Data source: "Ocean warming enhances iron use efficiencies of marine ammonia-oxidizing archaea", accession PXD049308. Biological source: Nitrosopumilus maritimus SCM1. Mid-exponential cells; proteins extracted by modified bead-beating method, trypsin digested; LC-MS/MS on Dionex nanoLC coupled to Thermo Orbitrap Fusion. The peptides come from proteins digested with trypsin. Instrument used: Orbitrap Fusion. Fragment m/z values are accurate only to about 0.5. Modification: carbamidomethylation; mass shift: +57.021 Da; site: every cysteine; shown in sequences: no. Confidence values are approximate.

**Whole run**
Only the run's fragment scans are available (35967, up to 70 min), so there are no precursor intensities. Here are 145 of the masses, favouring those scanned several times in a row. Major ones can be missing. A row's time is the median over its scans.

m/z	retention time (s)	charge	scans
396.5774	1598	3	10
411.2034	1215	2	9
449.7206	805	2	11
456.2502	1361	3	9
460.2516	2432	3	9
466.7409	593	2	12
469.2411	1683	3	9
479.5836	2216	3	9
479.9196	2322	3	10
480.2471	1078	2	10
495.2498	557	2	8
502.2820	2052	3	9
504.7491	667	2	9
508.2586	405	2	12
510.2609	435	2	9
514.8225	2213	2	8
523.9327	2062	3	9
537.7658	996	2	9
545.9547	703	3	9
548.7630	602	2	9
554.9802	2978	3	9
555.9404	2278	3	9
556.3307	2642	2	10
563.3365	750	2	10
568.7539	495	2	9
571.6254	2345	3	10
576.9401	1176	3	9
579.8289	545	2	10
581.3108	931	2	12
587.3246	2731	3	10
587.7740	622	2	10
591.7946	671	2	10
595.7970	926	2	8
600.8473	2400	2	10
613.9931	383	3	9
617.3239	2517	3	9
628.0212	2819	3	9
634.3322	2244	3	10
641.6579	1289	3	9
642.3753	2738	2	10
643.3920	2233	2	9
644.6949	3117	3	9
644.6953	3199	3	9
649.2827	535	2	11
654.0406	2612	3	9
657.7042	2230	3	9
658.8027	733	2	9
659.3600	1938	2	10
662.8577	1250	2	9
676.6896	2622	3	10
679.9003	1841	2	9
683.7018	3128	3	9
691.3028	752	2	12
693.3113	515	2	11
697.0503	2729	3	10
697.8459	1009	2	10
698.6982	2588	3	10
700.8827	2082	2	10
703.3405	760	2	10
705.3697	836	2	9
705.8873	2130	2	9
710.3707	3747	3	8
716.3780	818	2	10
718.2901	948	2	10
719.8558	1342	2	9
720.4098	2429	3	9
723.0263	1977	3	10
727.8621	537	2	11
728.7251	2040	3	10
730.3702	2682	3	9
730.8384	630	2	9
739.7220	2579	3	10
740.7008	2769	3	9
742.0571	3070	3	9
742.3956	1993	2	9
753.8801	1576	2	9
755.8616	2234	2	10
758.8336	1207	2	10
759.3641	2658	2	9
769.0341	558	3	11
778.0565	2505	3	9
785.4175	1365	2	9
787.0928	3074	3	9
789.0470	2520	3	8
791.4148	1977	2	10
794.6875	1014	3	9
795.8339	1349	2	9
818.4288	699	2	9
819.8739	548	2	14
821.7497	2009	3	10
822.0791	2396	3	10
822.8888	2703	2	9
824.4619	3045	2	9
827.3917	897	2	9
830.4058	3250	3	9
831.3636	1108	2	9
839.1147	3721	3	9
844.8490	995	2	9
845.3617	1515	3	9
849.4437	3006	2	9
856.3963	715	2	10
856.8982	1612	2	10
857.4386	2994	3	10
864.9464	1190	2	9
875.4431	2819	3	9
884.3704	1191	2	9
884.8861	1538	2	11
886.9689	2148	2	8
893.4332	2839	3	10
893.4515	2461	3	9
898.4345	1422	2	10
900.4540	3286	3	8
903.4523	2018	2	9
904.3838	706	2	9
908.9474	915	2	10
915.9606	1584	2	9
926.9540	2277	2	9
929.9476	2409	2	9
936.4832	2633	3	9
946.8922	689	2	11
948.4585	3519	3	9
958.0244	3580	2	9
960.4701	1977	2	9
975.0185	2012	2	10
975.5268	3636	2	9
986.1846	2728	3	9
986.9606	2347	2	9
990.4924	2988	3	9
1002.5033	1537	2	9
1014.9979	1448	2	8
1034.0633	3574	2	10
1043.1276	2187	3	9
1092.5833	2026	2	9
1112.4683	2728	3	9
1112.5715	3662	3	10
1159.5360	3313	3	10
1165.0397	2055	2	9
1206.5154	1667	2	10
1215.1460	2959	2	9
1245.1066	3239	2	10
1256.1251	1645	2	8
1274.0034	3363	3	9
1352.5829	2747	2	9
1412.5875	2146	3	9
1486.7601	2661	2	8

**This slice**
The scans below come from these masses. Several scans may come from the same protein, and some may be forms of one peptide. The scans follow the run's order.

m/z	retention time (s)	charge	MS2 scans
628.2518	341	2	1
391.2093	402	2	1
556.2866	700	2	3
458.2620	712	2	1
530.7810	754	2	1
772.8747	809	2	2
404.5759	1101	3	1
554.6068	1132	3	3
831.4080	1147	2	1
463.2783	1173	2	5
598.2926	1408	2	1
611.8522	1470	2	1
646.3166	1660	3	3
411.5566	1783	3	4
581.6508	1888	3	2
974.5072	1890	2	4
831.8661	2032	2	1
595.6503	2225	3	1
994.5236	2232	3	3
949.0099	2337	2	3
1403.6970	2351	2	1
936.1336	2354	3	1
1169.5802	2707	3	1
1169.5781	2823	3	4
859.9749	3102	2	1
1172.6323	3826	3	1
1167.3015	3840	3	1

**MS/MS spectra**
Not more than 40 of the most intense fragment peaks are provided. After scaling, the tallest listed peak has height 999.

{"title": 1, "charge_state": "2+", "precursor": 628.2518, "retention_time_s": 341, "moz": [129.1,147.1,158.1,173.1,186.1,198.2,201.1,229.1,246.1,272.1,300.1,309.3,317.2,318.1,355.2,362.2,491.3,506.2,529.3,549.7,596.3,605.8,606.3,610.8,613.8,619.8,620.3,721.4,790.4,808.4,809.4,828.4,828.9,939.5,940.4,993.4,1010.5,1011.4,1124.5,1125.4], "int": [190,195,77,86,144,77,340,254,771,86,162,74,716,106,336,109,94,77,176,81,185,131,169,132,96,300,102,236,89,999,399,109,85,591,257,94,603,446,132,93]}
Top hit: MNAMSDDENTK - 99%
Annotated peaks:
808.4	y(7)
246.1	b(2)
317.2	b(3)
1010.5	y(9)
939.5	y(8)
1011.4	y(9) iso1
809.4	y(7) iso1
940.4	y(8) iso1
229.1	b(2)-NH3
721.4	y(6)
147.1	y(1)
129.1	y(1)-H2O
606.3	y(5)
300.1	b(3)-NH3
1124.5	y(10)
362.2	y(3)
491.3	y(4)
993.4	y(9)-NH3
1125.4	y(10) iso1
790.4	y(7)-H2O
506.2	y(9)^2

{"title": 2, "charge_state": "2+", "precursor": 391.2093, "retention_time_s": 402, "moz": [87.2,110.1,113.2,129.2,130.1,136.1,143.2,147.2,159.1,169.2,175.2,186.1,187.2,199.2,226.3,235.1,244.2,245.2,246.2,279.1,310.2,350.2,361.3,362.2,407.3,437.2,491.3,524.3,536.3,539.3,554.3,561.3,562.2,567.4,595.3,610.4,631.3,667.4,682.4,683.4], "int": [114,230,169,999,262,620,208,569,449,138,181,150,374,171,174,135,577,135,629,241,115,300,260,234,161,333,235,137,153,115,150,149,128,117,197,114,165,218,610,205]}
Top hit: VSAYDVK - 99%
Annotated peaks:
129.2	y(1)-H2O
246.2	y(2)
136.1	immonium Y
682.4	y(6)
147.2	y(1)
159.1	a(2)
187.2	b(2)
361.3	y(3)
683.4	y(6) iso1
595.3	y(5)
536.3	b(5)
169.2	b(2)-H2O
524.3	y(4)

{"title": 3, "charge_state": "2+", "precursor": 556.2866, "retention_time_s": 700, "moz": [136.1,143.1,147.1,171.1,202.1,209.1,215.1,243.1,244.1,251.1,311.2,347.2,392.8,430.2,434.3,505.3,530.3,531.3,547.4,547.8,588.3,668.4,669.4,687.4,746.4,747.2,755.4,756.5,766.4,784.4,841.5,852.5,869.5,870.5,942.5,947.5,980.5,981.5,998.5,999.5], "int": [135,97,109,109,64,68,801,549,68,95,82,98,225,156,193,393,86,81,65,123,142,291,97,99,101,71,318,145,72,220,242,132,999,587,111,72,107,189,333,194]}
Top hit: LENSYASSLK - 99%
Annotated peaks:
869.5	y(8)
215.1	a(2)
870.5	y(8) iso1
243.1	b(2)
505.3	y(5)
998.5	y(9)
755.4	y(7)
668.4	y(6)
999.5	y(9) iso1
434.3	y(4)
981.5	y(9)-NH3
756.5	y(7) iso1
136.1	immonium Y
852.5	b(8) or y(8)-NH3
147.1	y(1)
980.5	y(9)-H2O
347.2	y(3)
669.4	y(6) iso1
947.5	b(9)-H2O
547.4	prec-H2O^2

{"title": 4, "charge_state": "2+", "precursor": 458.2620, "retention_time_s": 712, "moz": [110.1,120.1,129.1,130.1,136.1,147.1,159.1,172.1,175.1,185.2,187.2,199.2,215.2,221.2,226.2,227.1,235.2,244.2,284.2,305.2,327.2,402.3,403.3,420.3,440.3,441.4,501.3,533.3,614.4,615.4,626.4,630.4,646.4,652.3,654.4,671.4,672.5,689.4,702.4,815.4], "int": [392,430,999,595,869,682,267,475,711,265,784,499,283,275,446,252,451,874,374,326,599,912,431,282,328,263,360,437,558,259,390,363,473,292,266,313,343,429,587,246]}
Top hit: DSVLVPTGK - 99%
Annotated peaks:
129.1	y(1)-H2O
402.3	y(4)
175.1	a(2)
147.1	y(1)
614.4	y(6)
284.2	b(3)-H2O
501.3	y(5)
305.2	y(3)
185.2	b(2)-H2O
615.4	y(6) iso1

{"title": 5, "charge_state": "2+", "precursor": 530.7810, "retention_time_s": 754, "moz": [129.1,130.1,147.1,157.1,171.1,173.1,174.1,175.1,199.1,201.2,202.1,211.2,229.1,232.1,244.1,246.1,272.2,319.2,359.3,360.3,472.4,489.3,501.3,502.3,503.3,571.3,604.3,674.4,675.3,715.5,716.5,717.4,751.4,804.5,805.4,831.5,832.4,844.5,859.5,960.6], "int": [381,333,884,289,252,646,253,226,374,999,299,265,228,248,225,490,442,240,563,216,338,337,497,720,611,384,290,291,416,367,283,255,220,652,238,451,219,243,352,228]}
Top hit: ESENEILVK - 99%
Annotated peaks:
147.1	y(1)
359.3	y(3)
246.1	y(2)
129.1	y(1)-H2O
199.1	b(2)-H2O
715.5	y(6)
472.4	y(4)
844.5	y(7)
229.1	y(2)-NH3

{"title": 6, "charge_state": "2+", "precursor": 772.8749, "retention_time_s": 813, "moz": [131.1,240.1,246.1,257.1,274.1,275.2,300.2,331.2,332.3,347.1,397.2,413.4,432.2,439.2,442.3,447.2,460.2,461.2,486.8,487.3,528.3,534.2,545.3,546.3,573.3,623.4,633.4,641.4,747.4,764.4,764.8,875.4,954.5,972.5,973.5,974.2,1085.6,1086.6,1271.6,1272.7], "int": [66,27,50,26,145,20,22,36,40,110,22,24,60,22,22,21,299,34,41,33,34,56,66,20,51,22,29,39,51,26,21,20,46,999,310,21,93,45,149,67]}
Top hit: LCGEIPQNVSDGGAK - 99%
Annotated peaks:
972.5	y(10)
973.5	y(10) iso1
460.2	b(4)
1271.6	y(13)
274.1	b(2)
1085.6	y(11)
1272.7	y(13) iso1
545.3	a(5)
432.2	a(4)
534.2	y(6)
747.4	y(8)
573.3	b(5)
246.1	a(2)
954.5	y(10)-H2O
1086.6	y(11) iso1
486.8	y(10)^2
332.3	y(4)
331.2	b(3)
461.2	b(4) iso1
633.4	y(7)
442.3	b(4)-H2O
447.2	y(5)
275.2	y(3)
875.4	y(9)

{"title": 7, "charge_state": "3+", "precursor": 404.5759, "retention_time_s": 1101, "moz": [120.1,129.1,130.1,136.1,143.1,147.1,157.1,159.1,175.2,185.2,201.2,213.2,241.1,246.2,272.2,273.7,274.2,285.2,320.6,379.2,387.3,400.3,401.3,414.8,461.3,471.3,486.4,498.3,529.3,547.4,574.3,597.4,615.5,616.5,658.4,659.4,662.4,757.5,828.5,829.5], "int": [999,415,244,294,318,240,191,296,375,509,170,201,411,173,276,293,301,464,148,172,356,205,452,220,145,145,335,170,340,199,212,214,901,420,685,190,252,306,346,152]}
Top hit: TGKNPVEVLVR - 99%
Annotated peaks:
615.5	y(5)
401.3	b(4)
616.5	y(5) iso1
175.2	y(1)
387.3	y(3)
486.4	y(4)
274.2	y(2)
159.1	b(2)
597.4	b(6)
157.1	y(1)-H2O
201.2	b(4)^2
498.3	b(5)

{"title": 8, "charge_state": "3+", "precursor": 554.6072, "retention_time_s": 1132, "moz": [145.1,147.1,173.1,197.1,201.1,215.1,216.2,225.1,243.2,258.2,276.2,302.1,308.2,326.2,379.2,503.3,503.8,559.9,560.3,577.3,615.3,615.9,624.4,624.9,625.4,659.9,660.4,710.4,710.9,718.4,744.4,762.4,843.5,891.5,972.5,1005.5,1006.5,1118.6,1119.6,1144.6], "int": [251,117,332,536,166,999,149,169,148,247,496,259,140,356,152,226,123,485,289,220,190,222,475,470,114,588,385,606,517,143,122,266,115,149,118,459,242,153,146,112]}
Top hit: EITAEINEGKWDEK - 99%
Annotated peaks:
215.1	a(2)
710.4	y(12)^2
659.9	y(11)^2
276.2	y(2)
559.9	y(9)^2
624.4	y(10)^2
1005.5	y(8)
326.2	b(3)-H2O
762.4	y(6)
258.2	y(2)-H2O
1006.5	y(8) iso1
503.3	y(8)^2
577.3	y(4)
615.3	y(10)-H2O^2
225.1	b(2)-H2O
1118.6	y(9)
891.5	y(7)
243.2	b(2)
744.4	y(6)-H2O
147.1	y(1)

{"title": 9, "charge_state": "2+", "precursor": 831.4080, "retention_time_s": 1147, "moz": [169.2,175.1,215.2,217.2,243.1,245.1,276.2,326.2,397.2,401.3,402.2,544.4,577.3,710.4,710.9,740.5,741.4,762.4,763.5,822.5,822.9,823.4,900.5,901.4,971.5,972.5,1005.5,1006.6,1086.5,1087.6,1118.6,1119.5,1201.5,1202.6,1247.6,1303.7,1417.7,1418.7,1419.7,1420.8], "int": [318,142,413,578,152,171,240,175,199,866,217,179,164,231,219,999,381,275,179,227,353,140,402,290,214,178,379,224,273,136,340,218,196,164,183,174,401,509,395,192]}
The same neutral mass as scan 8, in a different charge state and at about the same time. The peaks in common include that scan's b(2), y(2), y(4), y(6), y(8), y(9) and y(12)^2.
Top hit: EITAEINEGKWDEK - 99%
Annotated peaks:
215.2	a(2)
900.5	b(8)
1419.7	y(12)
1005.5	y(8)
1118.6	y(9)
901.4	b(8) iso1
762.4	y(6)
276.2	y(2)
710.4	y(12)^2
822.5	prec-H2O^2
1006.6	y(8) iso1
1119.5	y(9) iso1
397.2	b(4)-H2O
1420.8	y(12) iso1
1247.6	y(10)
544.4	b(5)
326.2	b(3)-H2O
577.3	y(4)
243.1	b(2)

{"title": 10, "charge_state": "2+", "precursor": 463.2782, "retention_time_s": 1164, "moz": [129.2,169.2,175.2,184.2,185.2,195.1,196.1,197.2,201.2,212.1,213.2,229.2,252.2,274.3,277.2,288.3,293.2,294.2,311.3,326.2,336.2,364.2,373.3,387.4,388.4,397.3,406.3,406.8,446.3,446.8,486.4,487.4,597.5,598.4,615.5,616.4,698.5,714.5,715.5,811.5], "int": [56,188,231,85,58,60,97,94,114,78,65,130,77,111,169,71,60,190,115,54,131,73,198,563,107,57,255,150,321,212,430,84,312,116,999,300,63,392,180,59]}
Against scan 7, this peptide measures about 286.16 Da lighter. Recurring here: that scan's y(1), y(2), y(3), y(4) and y(5). Shifted by that mass: that scan's b(5) to 212.1 (b(2) here), b(6) to 311.3 (b(3) here).
Top hit: NPVEVLVR - 99%
Annotated peaks:
615.5	y(5)
387.4	y(3)
486.4	y(4)
714.5	y(6)
616.4	y(5) iso1
406.3	y(7)^2
175.2	y(1)
294.2	b(3)-NH3
715.5	y(6) iso1
311.3	b(3)
274.3	y(2)
388.4	y(3) iso1
184.2	a(2)
487.4	y(4) iso1
212.1	b(2)
293.2	b(3)-H2O
195.1	b(2)-NH3
811.5	y(7)
397.3	y(7)-H2O^2

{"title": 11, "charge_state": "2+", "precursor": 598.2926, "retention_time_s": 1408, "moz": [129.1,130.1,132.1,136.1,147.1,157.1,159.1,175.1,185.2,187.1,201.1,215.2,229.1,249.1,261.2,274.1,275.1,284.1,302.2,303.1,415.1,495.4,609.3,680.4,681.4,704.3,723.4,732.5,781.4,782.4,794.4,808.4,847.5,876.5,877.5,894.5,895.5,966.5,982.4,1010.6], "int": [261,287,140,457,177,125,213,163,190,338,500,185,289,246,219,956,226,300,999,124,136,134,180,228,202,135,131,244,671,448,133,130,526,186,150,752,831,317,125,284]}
Top hit: DWLTANGYQK - 99%
Annotated peaks:
302.2	b(2)
274.1	a(2)
894.5	y(8)
781.4	y(7)
136.1	immonium Y
284.1	b(2)-H2O
130.1	y(1)-NH3
129.1	y(1)-H2O
680.4	y(6)
159.1	immonium W
876.5	y(8)-H2O
609.3	y(5)
147.1	y(1)
415.1	b(3)
495.4	y(4)

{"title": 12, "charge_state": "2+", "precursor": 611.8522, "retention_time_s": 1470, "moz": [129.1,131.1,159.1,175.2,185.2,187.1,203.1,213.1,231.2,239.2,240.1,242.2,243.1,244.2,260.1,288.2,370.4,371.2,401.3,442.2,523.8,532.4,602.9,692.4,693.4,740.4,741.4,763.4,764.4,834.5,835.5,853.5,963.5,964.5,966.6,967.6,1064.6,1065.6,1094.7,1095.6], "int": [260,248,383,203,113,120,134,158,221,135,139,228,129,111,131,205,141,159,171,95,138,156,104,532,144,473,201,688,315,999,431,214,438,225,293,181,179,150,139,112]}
Top hit: KQILPYTFGR - 99%
Annotated peaks:
740.4	y(6)
966.6	y(8)
853.5	y(7)
175.2	y(1)
741.4	y(6) iso1
967.6	y(8) iso1
370.4	b(3)
240.1	b(2)-NH3
1094.7	y(9)
239.2	b(2)-H2O
1095.6	y(9) iso1
602.9	prec-H2O^2

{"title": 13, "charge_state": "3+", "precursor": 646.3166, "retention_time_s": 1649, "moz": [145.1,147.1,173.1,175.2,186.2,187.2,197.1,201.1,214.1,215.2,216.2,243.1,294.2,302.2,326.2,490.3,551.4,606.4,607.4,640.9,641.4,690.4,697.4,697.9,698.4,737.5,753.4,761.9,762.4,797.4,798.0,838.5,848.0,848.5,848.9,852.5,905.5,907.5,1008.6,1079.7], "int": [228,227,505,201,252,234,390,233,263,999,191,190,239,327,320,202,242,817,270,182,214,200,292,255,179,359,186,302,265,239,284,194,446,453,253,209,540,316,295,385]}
Against scan 9, this peptide measures about 275.13 Da heavier. Recurring here: scan 9's b(2). Moved by the same mass, divided by the ion's charge: that scan's y(2) to 551.4 (y(4) here), y(4) to 852.5 (y(6) here), y(12)^2 to 848.0 (y(14)^2 here).
Top hit: EITAEINEGKWDEKFQ - 99%
Annotated peaks:
215.2	a(2)
848.0	y(14)^2
326.2	b(3)-H2O
761.9	y(12)^2
697.4	y(11)^2
551.4	y(4)
797.4	y(13)^2
294.2	y(2)
147.1	y(1)
852.5	y(6)
243.1	b(2)
640.9	y(10)^2

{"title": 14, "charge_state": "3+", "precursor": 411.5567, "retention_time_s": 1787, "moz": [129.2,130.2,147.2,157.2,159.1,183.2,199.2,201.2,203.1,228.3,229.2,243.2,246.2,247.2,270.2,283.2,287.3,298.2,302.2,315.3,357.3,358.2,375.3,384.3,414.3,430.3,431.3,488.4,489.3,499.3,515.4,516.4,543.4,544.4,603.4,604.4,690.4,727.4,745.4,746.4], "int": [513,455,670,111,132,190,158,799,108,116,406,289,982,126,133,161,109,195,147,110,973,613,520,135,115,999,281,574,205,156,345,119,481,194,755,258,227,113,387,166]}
Top hit: KWDLSDIEVK - 99%
Annotated peaks:
430.3	b(3)
246.2	y(2)
603.4	y(5)
147.2	y(1)
488.4	y(4)
375.3	y(3)
129.2	y(1)-H2O
543.4	b(4)
745.4	b(6)
431.3	b(3) iso1
604.4	y(5) iso1
690.4	y(6)
489.3	y(4) iso1
298.2	b(2)-NH3
544.4	b(4) iso1
746.4	b(6) iso1
302.2	y(5)^2
159.1	immonium W
228.3	y(2)-H2O
727.4	b(6)-H2O
315.3	b(2)
287.3	a(2)

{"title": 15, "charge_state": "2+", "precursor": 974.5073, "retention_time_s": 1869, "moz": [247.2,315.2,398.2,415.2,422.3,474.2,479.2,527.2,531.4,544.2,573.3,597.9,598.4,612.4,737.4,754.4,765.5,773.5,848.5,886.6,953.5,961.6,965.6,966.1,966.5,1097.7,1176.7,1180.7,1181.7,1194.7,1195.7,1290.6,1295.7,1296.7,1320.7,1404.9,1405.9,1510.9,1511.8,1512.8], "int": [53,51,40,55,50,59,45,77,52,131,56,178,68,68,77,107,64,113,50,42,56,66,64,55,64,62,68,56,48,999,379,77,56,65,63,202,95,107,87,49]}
Top hit: DNGQEPIPPNIPSEIISK - 90%
Annotated peaks:
1194.7	y(11)
1195.7	y(11) iso1
1404.9	y(13)
597.9	y(11)^2
544.2	b(5)
773.5	y(7)
754.4	b(7)
1405.9	y(13) iso1
737.4	b(7)-NH3
527.2	b(5)-NH3
1176.7	y(11)-H2O
965.6	prec-H2O^2
1097.7	y(10)
415.2	b(4)
886.6	y(8)
398.2	b(4)-NH3

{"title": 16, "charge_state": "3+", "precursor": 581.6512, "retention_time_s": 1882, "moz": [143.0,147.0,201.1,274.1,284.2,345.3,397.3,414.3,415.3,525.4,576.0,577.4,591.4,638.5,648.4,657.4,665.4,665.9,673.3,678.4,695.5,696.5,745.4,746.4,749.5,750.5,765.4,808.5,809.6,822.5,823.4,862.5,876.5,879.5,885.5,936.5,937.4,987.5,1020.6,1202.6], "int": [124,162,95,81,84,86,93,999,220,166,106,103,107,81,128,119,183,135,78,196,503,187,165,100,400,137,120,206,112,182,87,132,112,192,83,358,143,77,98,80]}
Against scan 14, this peptide measures about 510.28 Da heavier. Recurring here: scan 14's b(6) and y(1). Shifted by that mass: scan 14's y(3) to 885.5 (y(8) here).
Top hit: KWDLSDIEVKDPGLK - 90%
Annotated peaks:
414.3	y(4)
415.3	y(4) iso1
665.4	b(11)^2
525.4	b(4)-H2O
745.4	b(6)
147.0	y(1)
648.4	y(12)-H2O^2
657.4	y(6) or y(12)^2
576.0	prec-H2O^3
746.4	b(6) iso1
397.3	y(4)-NH3
885.5	y(8)
987.5	b(8)

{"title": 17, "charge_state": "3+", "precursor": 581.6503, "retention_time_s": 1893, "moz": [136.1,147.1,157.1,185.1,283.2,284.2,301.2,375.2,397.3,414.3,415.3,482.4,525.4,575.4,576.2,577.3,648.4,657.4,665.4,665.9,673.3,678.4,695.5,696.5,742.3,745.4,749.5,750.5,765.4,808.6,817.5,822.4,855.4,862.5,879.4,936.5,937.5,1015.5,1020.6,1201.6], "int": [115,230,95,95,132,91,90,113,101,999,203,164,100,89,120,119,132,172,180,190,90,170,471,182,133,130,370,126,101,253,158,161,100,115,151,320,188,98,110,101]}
The same precursor as scan 16 and at about the same time. The peaks in common include that scan's b(6), b(11)^2, y(1) and y(4).
Top hit: KWDLSDIEVKDPGLK - 90%
Annotated peaks:
414.3	y(4)
147.1	y(1)
415.3	y(4) iso1
665.4	b(11)^2
657.4	y(6) or y(12)^2
742.3	b(13)^2
648.4	y(12)-H2O^2
745.4	b(6)
397.3	y(4)-NH3
525.4	b(4)-H2O

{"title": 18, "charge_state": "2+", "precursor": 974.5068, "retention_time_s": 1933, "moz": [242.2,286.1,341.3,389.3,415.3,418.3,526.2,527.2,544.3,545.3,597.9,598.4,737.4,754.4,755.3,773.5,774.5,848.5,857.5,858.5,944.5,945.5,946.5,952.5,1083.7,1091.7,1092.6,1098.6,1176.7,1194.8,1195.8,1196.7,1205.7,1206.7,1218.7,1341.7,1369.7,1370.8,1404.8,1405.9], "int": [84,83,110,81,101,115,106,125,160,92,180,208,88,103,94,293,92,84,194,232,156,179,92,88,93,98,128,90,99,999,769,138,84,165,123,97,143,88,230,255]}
Same precursor as scan 15. The peaks in common include that scan's b(4), b(5), b(7), y(7), y(11), y(11)^2 and y(13).
Top hit: DNGQEPIPPNIPSEIISK - 60%
Annotated peaks:
1194.8	y(11)
1195.8	y(11) iso1
773.5	y(7)
1404.8	y(13)
597.9	y(11)^2
544.3	b(5)
527.2	b(5)-NH3
526.2	b(5)-H2O
754.4	b(7)
415.3	b(4)
1176.7	y(11)-H2O
1341.7	b(13)-H2O
774.5	y(7) iso1
737.4	b(7)-NH3

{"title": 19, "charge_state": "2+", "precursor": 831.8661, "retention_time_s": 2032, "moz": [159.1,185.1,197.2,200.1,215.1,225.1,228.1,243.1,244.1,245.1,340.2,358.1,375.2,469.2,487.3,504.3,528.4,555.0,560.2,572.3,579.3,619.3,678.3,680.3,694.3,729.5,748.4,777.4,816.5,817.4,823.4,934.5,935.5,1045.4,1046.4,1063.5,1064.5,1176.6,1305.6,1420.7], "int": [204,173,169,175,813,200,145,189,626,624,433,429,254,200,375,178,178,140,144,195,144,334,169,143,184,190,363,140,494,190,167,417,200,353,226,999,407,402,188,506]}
Top hit: EIDEIEWEDEMPK - 99%
Annotated peaks:
1063.5	y(8)
215.1	a(2)
244.1	y(2)
1420.7	y(11)
340.2	b(3)-H2O
358.1	b(3)
934.5	y(7)
1064.5	y(8) iso1
1176.6	y(9)
487.3	b(4)
748.4	y(6)
619.3	y(5)
375.2	y(3)
159.1	immonium W
225.1	b(2)-H2O
469.2	b(4)-H2O
935.5	y(7) iso1
572.3	a(5)
729.5	b(6)
243.1	b(2)
1305.6	y(10)
504.3	y(4)

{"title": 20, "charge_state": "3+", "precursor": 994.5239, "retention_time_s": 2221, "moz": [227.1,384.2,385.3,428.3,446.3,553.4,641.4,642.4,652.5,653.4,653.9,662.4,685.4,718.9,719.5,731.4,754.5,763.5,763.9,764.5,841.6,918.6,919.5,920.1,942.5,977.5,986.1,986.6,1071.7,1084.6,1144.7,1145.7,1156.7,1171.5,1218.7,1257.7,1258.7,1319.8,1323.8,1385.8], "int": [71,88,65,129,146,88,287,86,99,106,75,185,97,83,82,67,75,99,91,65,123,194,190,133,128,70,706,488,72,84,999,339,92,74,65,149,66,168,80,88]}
Top hit: KGEVQVPEGTNTTLAAQLPEPIFDPTTK - 90%
Annotated peaks:
1144.7	y(10)
1145.7	y(10) iso1
641.4	b(6)
918.6	y(8)
662.4	b(13)-H2O^2
1257.7	y(11)
446.3	y(4)
428.3	y(4)-H2O
763.5	b(15)^2
1385.8	y(12)
642.4	b(6) iso1
718.9	b(14)-H2O^2
1323.8	b(13)-H2O
754.5	b(15)-H2O^2
1171.5	y(22)^2
1258.7	y(11) iso1

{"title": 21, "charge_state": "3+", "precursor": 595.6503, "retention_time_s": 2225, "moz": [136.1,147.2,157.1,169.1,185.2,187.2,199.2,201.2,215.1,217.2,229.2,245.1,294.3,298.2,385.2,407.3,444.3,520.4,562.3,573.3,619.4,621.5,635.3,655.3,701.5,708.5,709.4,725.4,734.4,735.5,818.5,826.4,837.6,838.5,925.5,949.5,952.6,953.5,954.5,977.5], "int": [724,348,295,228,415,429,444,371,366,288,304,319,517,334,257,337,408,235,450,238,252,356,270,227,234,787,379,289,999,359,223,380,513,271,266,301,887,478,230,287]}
Top hit: VKDLYDVDESTLLFK - 99%
Annotated peaks:
734.4	b(6)
952.6	y(8)
708.5	y(6)
136.1	immonium Y
294.3	y(2)
837.6	y(7)
953.5	y(8) iso1
709.4	y(6) iso1
735.5	b(6) iso1
621.5	y(5)
147.2	y(1)
407.3	y(3)
838.5	y(7) iso1
619.4	b(5)
520.4	y(4)

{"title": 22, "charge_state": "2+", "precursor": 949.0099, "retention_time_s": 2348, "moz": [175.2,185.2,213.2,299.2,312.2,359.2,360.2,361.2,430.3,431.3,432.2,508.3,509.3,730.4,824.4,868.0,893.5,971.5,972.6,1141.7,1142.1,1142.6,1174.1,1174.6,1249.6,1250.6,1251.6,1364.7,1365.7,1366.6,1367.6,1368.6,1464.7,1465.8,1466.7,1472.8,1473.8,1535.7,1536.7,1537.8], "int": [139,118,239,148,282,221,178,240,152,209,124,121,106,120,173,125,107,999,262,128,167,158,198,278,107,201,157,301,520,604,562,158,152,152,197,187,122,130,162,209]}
Top hit: VLVLSEDGIPNENLAWK - 90%
Annotated peaks:
971.5	y(8)
312.2	b(3)
972.6	y(8) iso1
213.2	b(2)
1472.8	y(13)
1141.7	y(10)
1473.8	y(13) iso1
185.2	a(2)
1249.6	b(12)-NH3

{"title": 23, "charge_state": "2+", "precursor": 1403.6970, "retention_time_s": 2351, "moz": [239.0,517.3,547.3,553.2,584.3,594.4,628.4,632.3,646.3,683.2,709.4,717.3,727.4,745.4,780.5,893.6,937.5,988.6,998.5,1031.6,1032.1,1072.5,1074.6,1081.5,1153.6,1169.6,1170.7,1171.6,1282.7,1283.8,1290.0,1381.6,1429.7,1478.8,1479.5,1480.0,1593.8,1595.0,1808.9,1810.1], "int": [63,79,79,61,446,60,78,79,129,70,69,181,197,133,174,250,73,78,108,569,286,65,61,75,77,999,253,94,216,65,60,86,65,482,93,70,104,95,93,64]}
Top hit: LDSASDGVPGVSQDPVLPGETFQYSLK - 90%
Annotated peaks:
1169.6	y(10)
1031.6	y(19)^2
1478.8	y(13)
1170.7	y(10) iso1
1282.7	y(11)
727.4	b(8)-H2O
717.3	a(8)
745.4	b(8)
646.3	b(7)
998.5	b(11)
1593.8	y(14)
1595.0	y(14) iso1
1808.9	y(16)
1381.6	y(12)
628.4	b(7)-H2O
1283.8	y(11) iso1
1072.5	y(9)
1810.1	y(16) iso1

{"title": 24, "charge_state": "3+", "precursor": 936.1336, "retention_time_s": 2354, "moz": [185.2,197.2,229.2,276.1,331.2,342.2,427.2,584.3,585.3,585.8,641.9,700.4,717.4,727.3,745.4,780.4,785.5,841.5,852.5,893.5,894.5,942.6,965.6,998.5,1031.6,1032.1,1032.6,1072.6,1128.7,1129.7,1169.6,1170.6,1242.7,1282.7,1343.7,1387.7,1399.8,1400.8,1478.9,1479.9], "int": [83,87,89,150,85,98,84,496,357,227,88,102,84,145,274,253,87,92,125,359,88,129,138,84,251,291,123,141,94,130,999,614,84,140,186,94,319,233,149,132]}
Same neutral mass as scan 23, at another charge and at about the same time. The peaks in common include that scan's b(8), b(11), y(9), y(10), y(11), y(13) and y(19)^2.
Top hit: LDSASDGVPGVSQDPVLPGETFQYSLK - 90%
Annotated peaks:
1169.6	y(10)
1170.6	y(10) iso1
745.4	b(8)
1031.6	y(19)^2
1478.9	y(13)
727.3	b(8)-H2O
1072.6	y(9)
1282.7	y(11)
1479.9	y(13) iso1
852.5	y(15)-H2O^2
229.2	b(2)
641.9	y(11)^2
785.5	y(6)
717.4	a(8)
998.5	b(11)

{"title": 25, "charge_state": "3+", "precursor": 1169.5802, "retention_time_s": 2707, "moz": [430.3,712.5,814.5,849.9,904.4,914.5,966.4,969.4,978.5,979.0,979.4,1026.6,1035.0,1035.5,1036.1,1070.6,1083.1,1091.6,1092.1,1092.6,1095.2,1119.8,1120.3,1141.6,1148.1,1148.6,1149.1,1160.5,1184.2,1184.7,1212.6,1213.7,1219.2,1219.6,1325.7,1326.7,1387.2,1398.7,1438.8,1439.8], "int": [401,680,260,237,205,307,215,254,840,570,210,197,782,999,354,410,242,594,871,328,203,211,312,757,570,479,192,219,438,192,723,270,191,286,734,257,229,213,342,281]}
Top hit: ESTFSNPKPIEEHMAEQLILAAENDPNAPSVK - 90%
Annotated peaks:
978.5	b(17)^2
1035.0	b(18)^2
1141.6	y(11)
1325.7	y(13)
1212.6	y(12)
712.5	y(7)
1091.6	b(19)^2
1148.1	b(20)^2
1070.6	y(10)
430.3	y(4)
1438.8	y(14)
914.5	b(16)^2
1439.8	y(14) iso1
814.5	b(14)^2
1326.7	y(13) iso1
969.4	b(17)-H2O^2
849.9	b(15)^2
1219.2	b(22)^2

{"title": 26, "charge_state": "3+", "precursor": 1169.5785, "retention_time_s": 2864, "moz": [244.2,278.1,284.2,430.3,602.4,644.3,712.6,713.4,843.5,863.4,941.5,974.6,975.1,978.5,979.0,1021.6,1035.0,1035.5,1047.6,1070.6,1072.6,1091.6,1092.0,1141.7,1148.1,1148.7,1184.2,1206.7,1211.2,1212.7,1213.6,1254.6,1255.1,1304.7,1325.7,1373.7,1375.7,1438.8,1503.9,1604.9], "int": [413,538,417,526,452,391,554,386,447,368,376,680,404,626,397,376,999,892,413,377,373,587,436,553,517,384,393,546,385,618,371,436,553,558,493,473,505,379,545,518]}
Same precursor as scan 25, but 3 min later. The peaks in common include that scan's b(20)^2, y(4), y(7), y(10), y(11), y(12), y(13) and y(14).
Top hit: ESTFSNPKPIEEHMAEQLILAAENDPNAPSVK - 90%
Annotated peaks:
1035.0	b(18)^2
978.5	b(17)^2
1212.7	y(12)
1091.6	b(19)^2
712.6	y(7)
1141.7	y(11)
1503.9	b(27)^2
430.3	y(4)
1148.1	b(20)^2
1325.7	y(13)
1438.8	y(14)
1070.6	y(10)
941.5	y(9)
1213.6	y(12) iso1

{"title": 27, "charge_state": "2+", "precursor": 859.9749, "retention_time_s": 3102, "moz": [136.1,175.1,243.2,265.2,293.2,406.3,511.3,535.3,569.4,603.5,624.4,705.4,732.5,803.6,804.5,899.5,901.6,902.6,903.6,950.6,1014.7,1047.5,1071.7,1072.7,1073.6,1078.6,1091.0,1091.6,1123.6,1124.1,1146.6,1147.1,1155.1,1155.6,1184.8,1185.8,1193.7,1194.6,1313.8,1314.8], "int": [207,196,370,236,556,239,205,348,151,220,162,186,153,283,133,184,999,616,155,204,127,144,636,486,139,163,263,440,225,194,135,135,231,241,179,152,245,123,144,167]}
Top hit: YEIEIGIPSAAALIMK - 99%
Annotated peaks:
901.6	y(9)
1071.7	y(11)
902.6	y(9) iso1
293.2	b(2)
1072.7	y(11) iso1
535.3	b(4)
406.3	b(3)
265.2	a(2)
705.4	b(6)
1184.8	y(12)
1185.8	y(12) iso1
1313.8	y(13)
1073.6	b(10)
804.5	y(8)
1014.7	y(10)

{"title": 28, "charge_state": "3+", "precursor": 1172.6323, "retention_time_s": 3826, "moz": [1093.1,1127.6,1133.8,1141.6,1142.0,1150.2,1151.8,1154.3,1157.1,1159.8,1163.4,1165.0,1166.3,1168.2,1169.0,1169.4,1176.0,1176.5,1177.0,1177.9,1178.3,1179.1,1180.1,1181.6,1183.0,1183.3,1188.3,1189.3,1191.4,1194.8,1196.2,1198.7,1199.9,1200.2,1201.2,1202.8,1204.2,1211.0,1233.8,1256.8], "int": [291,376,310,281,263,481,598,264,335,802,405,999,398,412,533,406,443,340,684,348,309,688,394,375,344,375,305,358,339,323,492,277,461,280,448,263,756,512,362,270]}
Top hit: ISSLVTGGGASAGPPLGPALGPLGVNIM(+15.99)EVINAINDK - 60%
Annotated peaks: no ion series assigned

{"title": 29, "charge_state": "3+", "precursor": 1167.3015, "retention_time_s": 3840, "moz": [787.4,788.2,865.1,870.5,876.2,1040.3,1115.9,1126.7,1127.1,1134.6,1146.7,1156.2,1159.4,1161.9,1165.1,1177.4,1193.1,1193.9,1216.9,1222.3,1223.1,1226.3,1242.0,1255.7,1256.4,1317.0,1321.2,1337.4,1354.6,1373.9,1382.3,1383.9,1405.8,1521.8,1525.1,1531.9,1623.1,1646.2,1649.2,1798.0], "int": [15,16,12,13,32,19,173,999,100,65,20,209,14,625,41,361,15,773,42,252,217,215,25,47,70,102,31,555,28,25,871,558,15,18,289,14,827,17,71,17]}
Top hit: ISSLVTGGGASAGPPLGPALGPLGVNIMEVINAINDK - 60%
Annotated peaks:
1177.4	b(27)^2
1115.9	y(22)-H2O^2
1373.9	y(12)

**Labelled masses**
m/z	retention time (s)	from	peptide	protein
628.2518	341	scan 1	MNAMSDDENTK	Multicopper oxidase type 3 (A9A4Q4)
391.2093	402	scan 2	VSAYDVK	purC
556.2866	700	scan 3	LENSYASSLK	rpl11
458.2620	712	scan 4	DSVLVPTGK	Multicopper oxidase type 3 (A9A4Q4)
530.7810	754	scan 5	ESENEILVK	purC
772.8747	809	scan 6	LCGEIPQNVSDGGAK	Multicopper oxidase type 3 (A9A4Q4)
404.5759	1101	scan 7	TGKNPVEVLVR	rps7
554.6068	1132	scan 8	EITAEINEGKWDEK	rpl11
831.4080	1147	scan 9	EITAEINEGKWDEK	rpl11
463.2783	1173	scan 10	NPVEVLVR	rps7
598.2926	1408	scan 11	DWLTANGYQK	purC
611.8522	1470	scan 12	KQILPYTFGR	rps7
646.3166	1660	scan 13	EITAEINEGKWDEKFQ	rpl11
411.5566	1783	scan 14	KWDLSDIEVK	rps7
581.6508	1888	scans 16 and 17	KWDLSDIEVKDPGLK	rps7
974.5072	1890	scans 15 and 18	DNGQEPIPPNIPSEIISK	purC
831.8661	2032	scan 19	EIDEIEWEDEMPK	Multicopper oxidase type 3 (A9A4Q4)
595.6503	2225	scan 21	VKDLYDVDESTLLFK	purC
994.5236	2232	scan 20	KGEVQVPEGTNTTLAAQLPEPIFDPTTK	purC
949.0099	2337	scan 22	VLVLSEDGIPNENLAWK	Multicopper oxidase type 3 (A9A4Q4)
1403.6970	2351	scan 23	LDSASDGVPGVSQDPVLPGETFQYSLK	Multicopper oxidase type 3 (A9A4Q4)
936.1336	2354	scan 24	LDSASDGVPGVSQDPVLPGETFQYSLK	Multicopper oxidase type 3 (A9A4Q4)
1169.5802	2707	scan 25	ESTFSNPKPIEEHMAEQLILAAENDPNAPSVK	rps7
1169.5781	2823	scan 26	ESTFSNPKPIEEHMAEQLILAAENDPNAPSVK	rps7
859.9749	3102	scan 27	YEIEIGIPSAAALIMK	rpl11
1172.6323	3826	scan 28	ISSLVTGGGASAGPPLGPALGPLGVNIM(+15.99)EVINAINDK (uncertain)	rpl11, if the peptide is right
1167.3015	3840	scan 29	ISSLVTGGGASAGPPLGPALGPLGVNIMEVINAINDK (uncertain)	rpl11, if the peptide is right

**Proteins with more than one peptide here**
- Scans 1, 4, 6, 19, 22, 23 and 24: 6 peptides of Multicopper oxidase type 3 (Nmar_1136, A9A4Q4). These scans cover residues 52-66, 141-167, 402-425 and 475-500 of its 535 residues.
- Scans 2, 5, 11, 15, 20 and 21: 6 peptides of Phosphoribosylaminoimidazole-succinocarboxamide synthase (purC, A9A5G9). These scans cover residues 9-23, 28-34, 67-75, 100-127, 224-233 and 240-257 of its 274 residues. Scan 18 may belong here too.
- Scans 3, 8, 9, 13 and 27: 4 peptides of Large ribosomal subunit protein uL11 (rpl11, A9A582). These scans cover residues 64-79, 111-120 and 144-159 of its 159 residues. Scans 28 and 29 may belong here too.
- Scans 7, 10, 12, 14, 16, 17, 25 and 26: 6 peptides of Small ribosomal subunit protein uS7 (rps7, A9A467). These scans cover residues 12-26, 33-42, 99-109 and 155-186 of its 199 residues.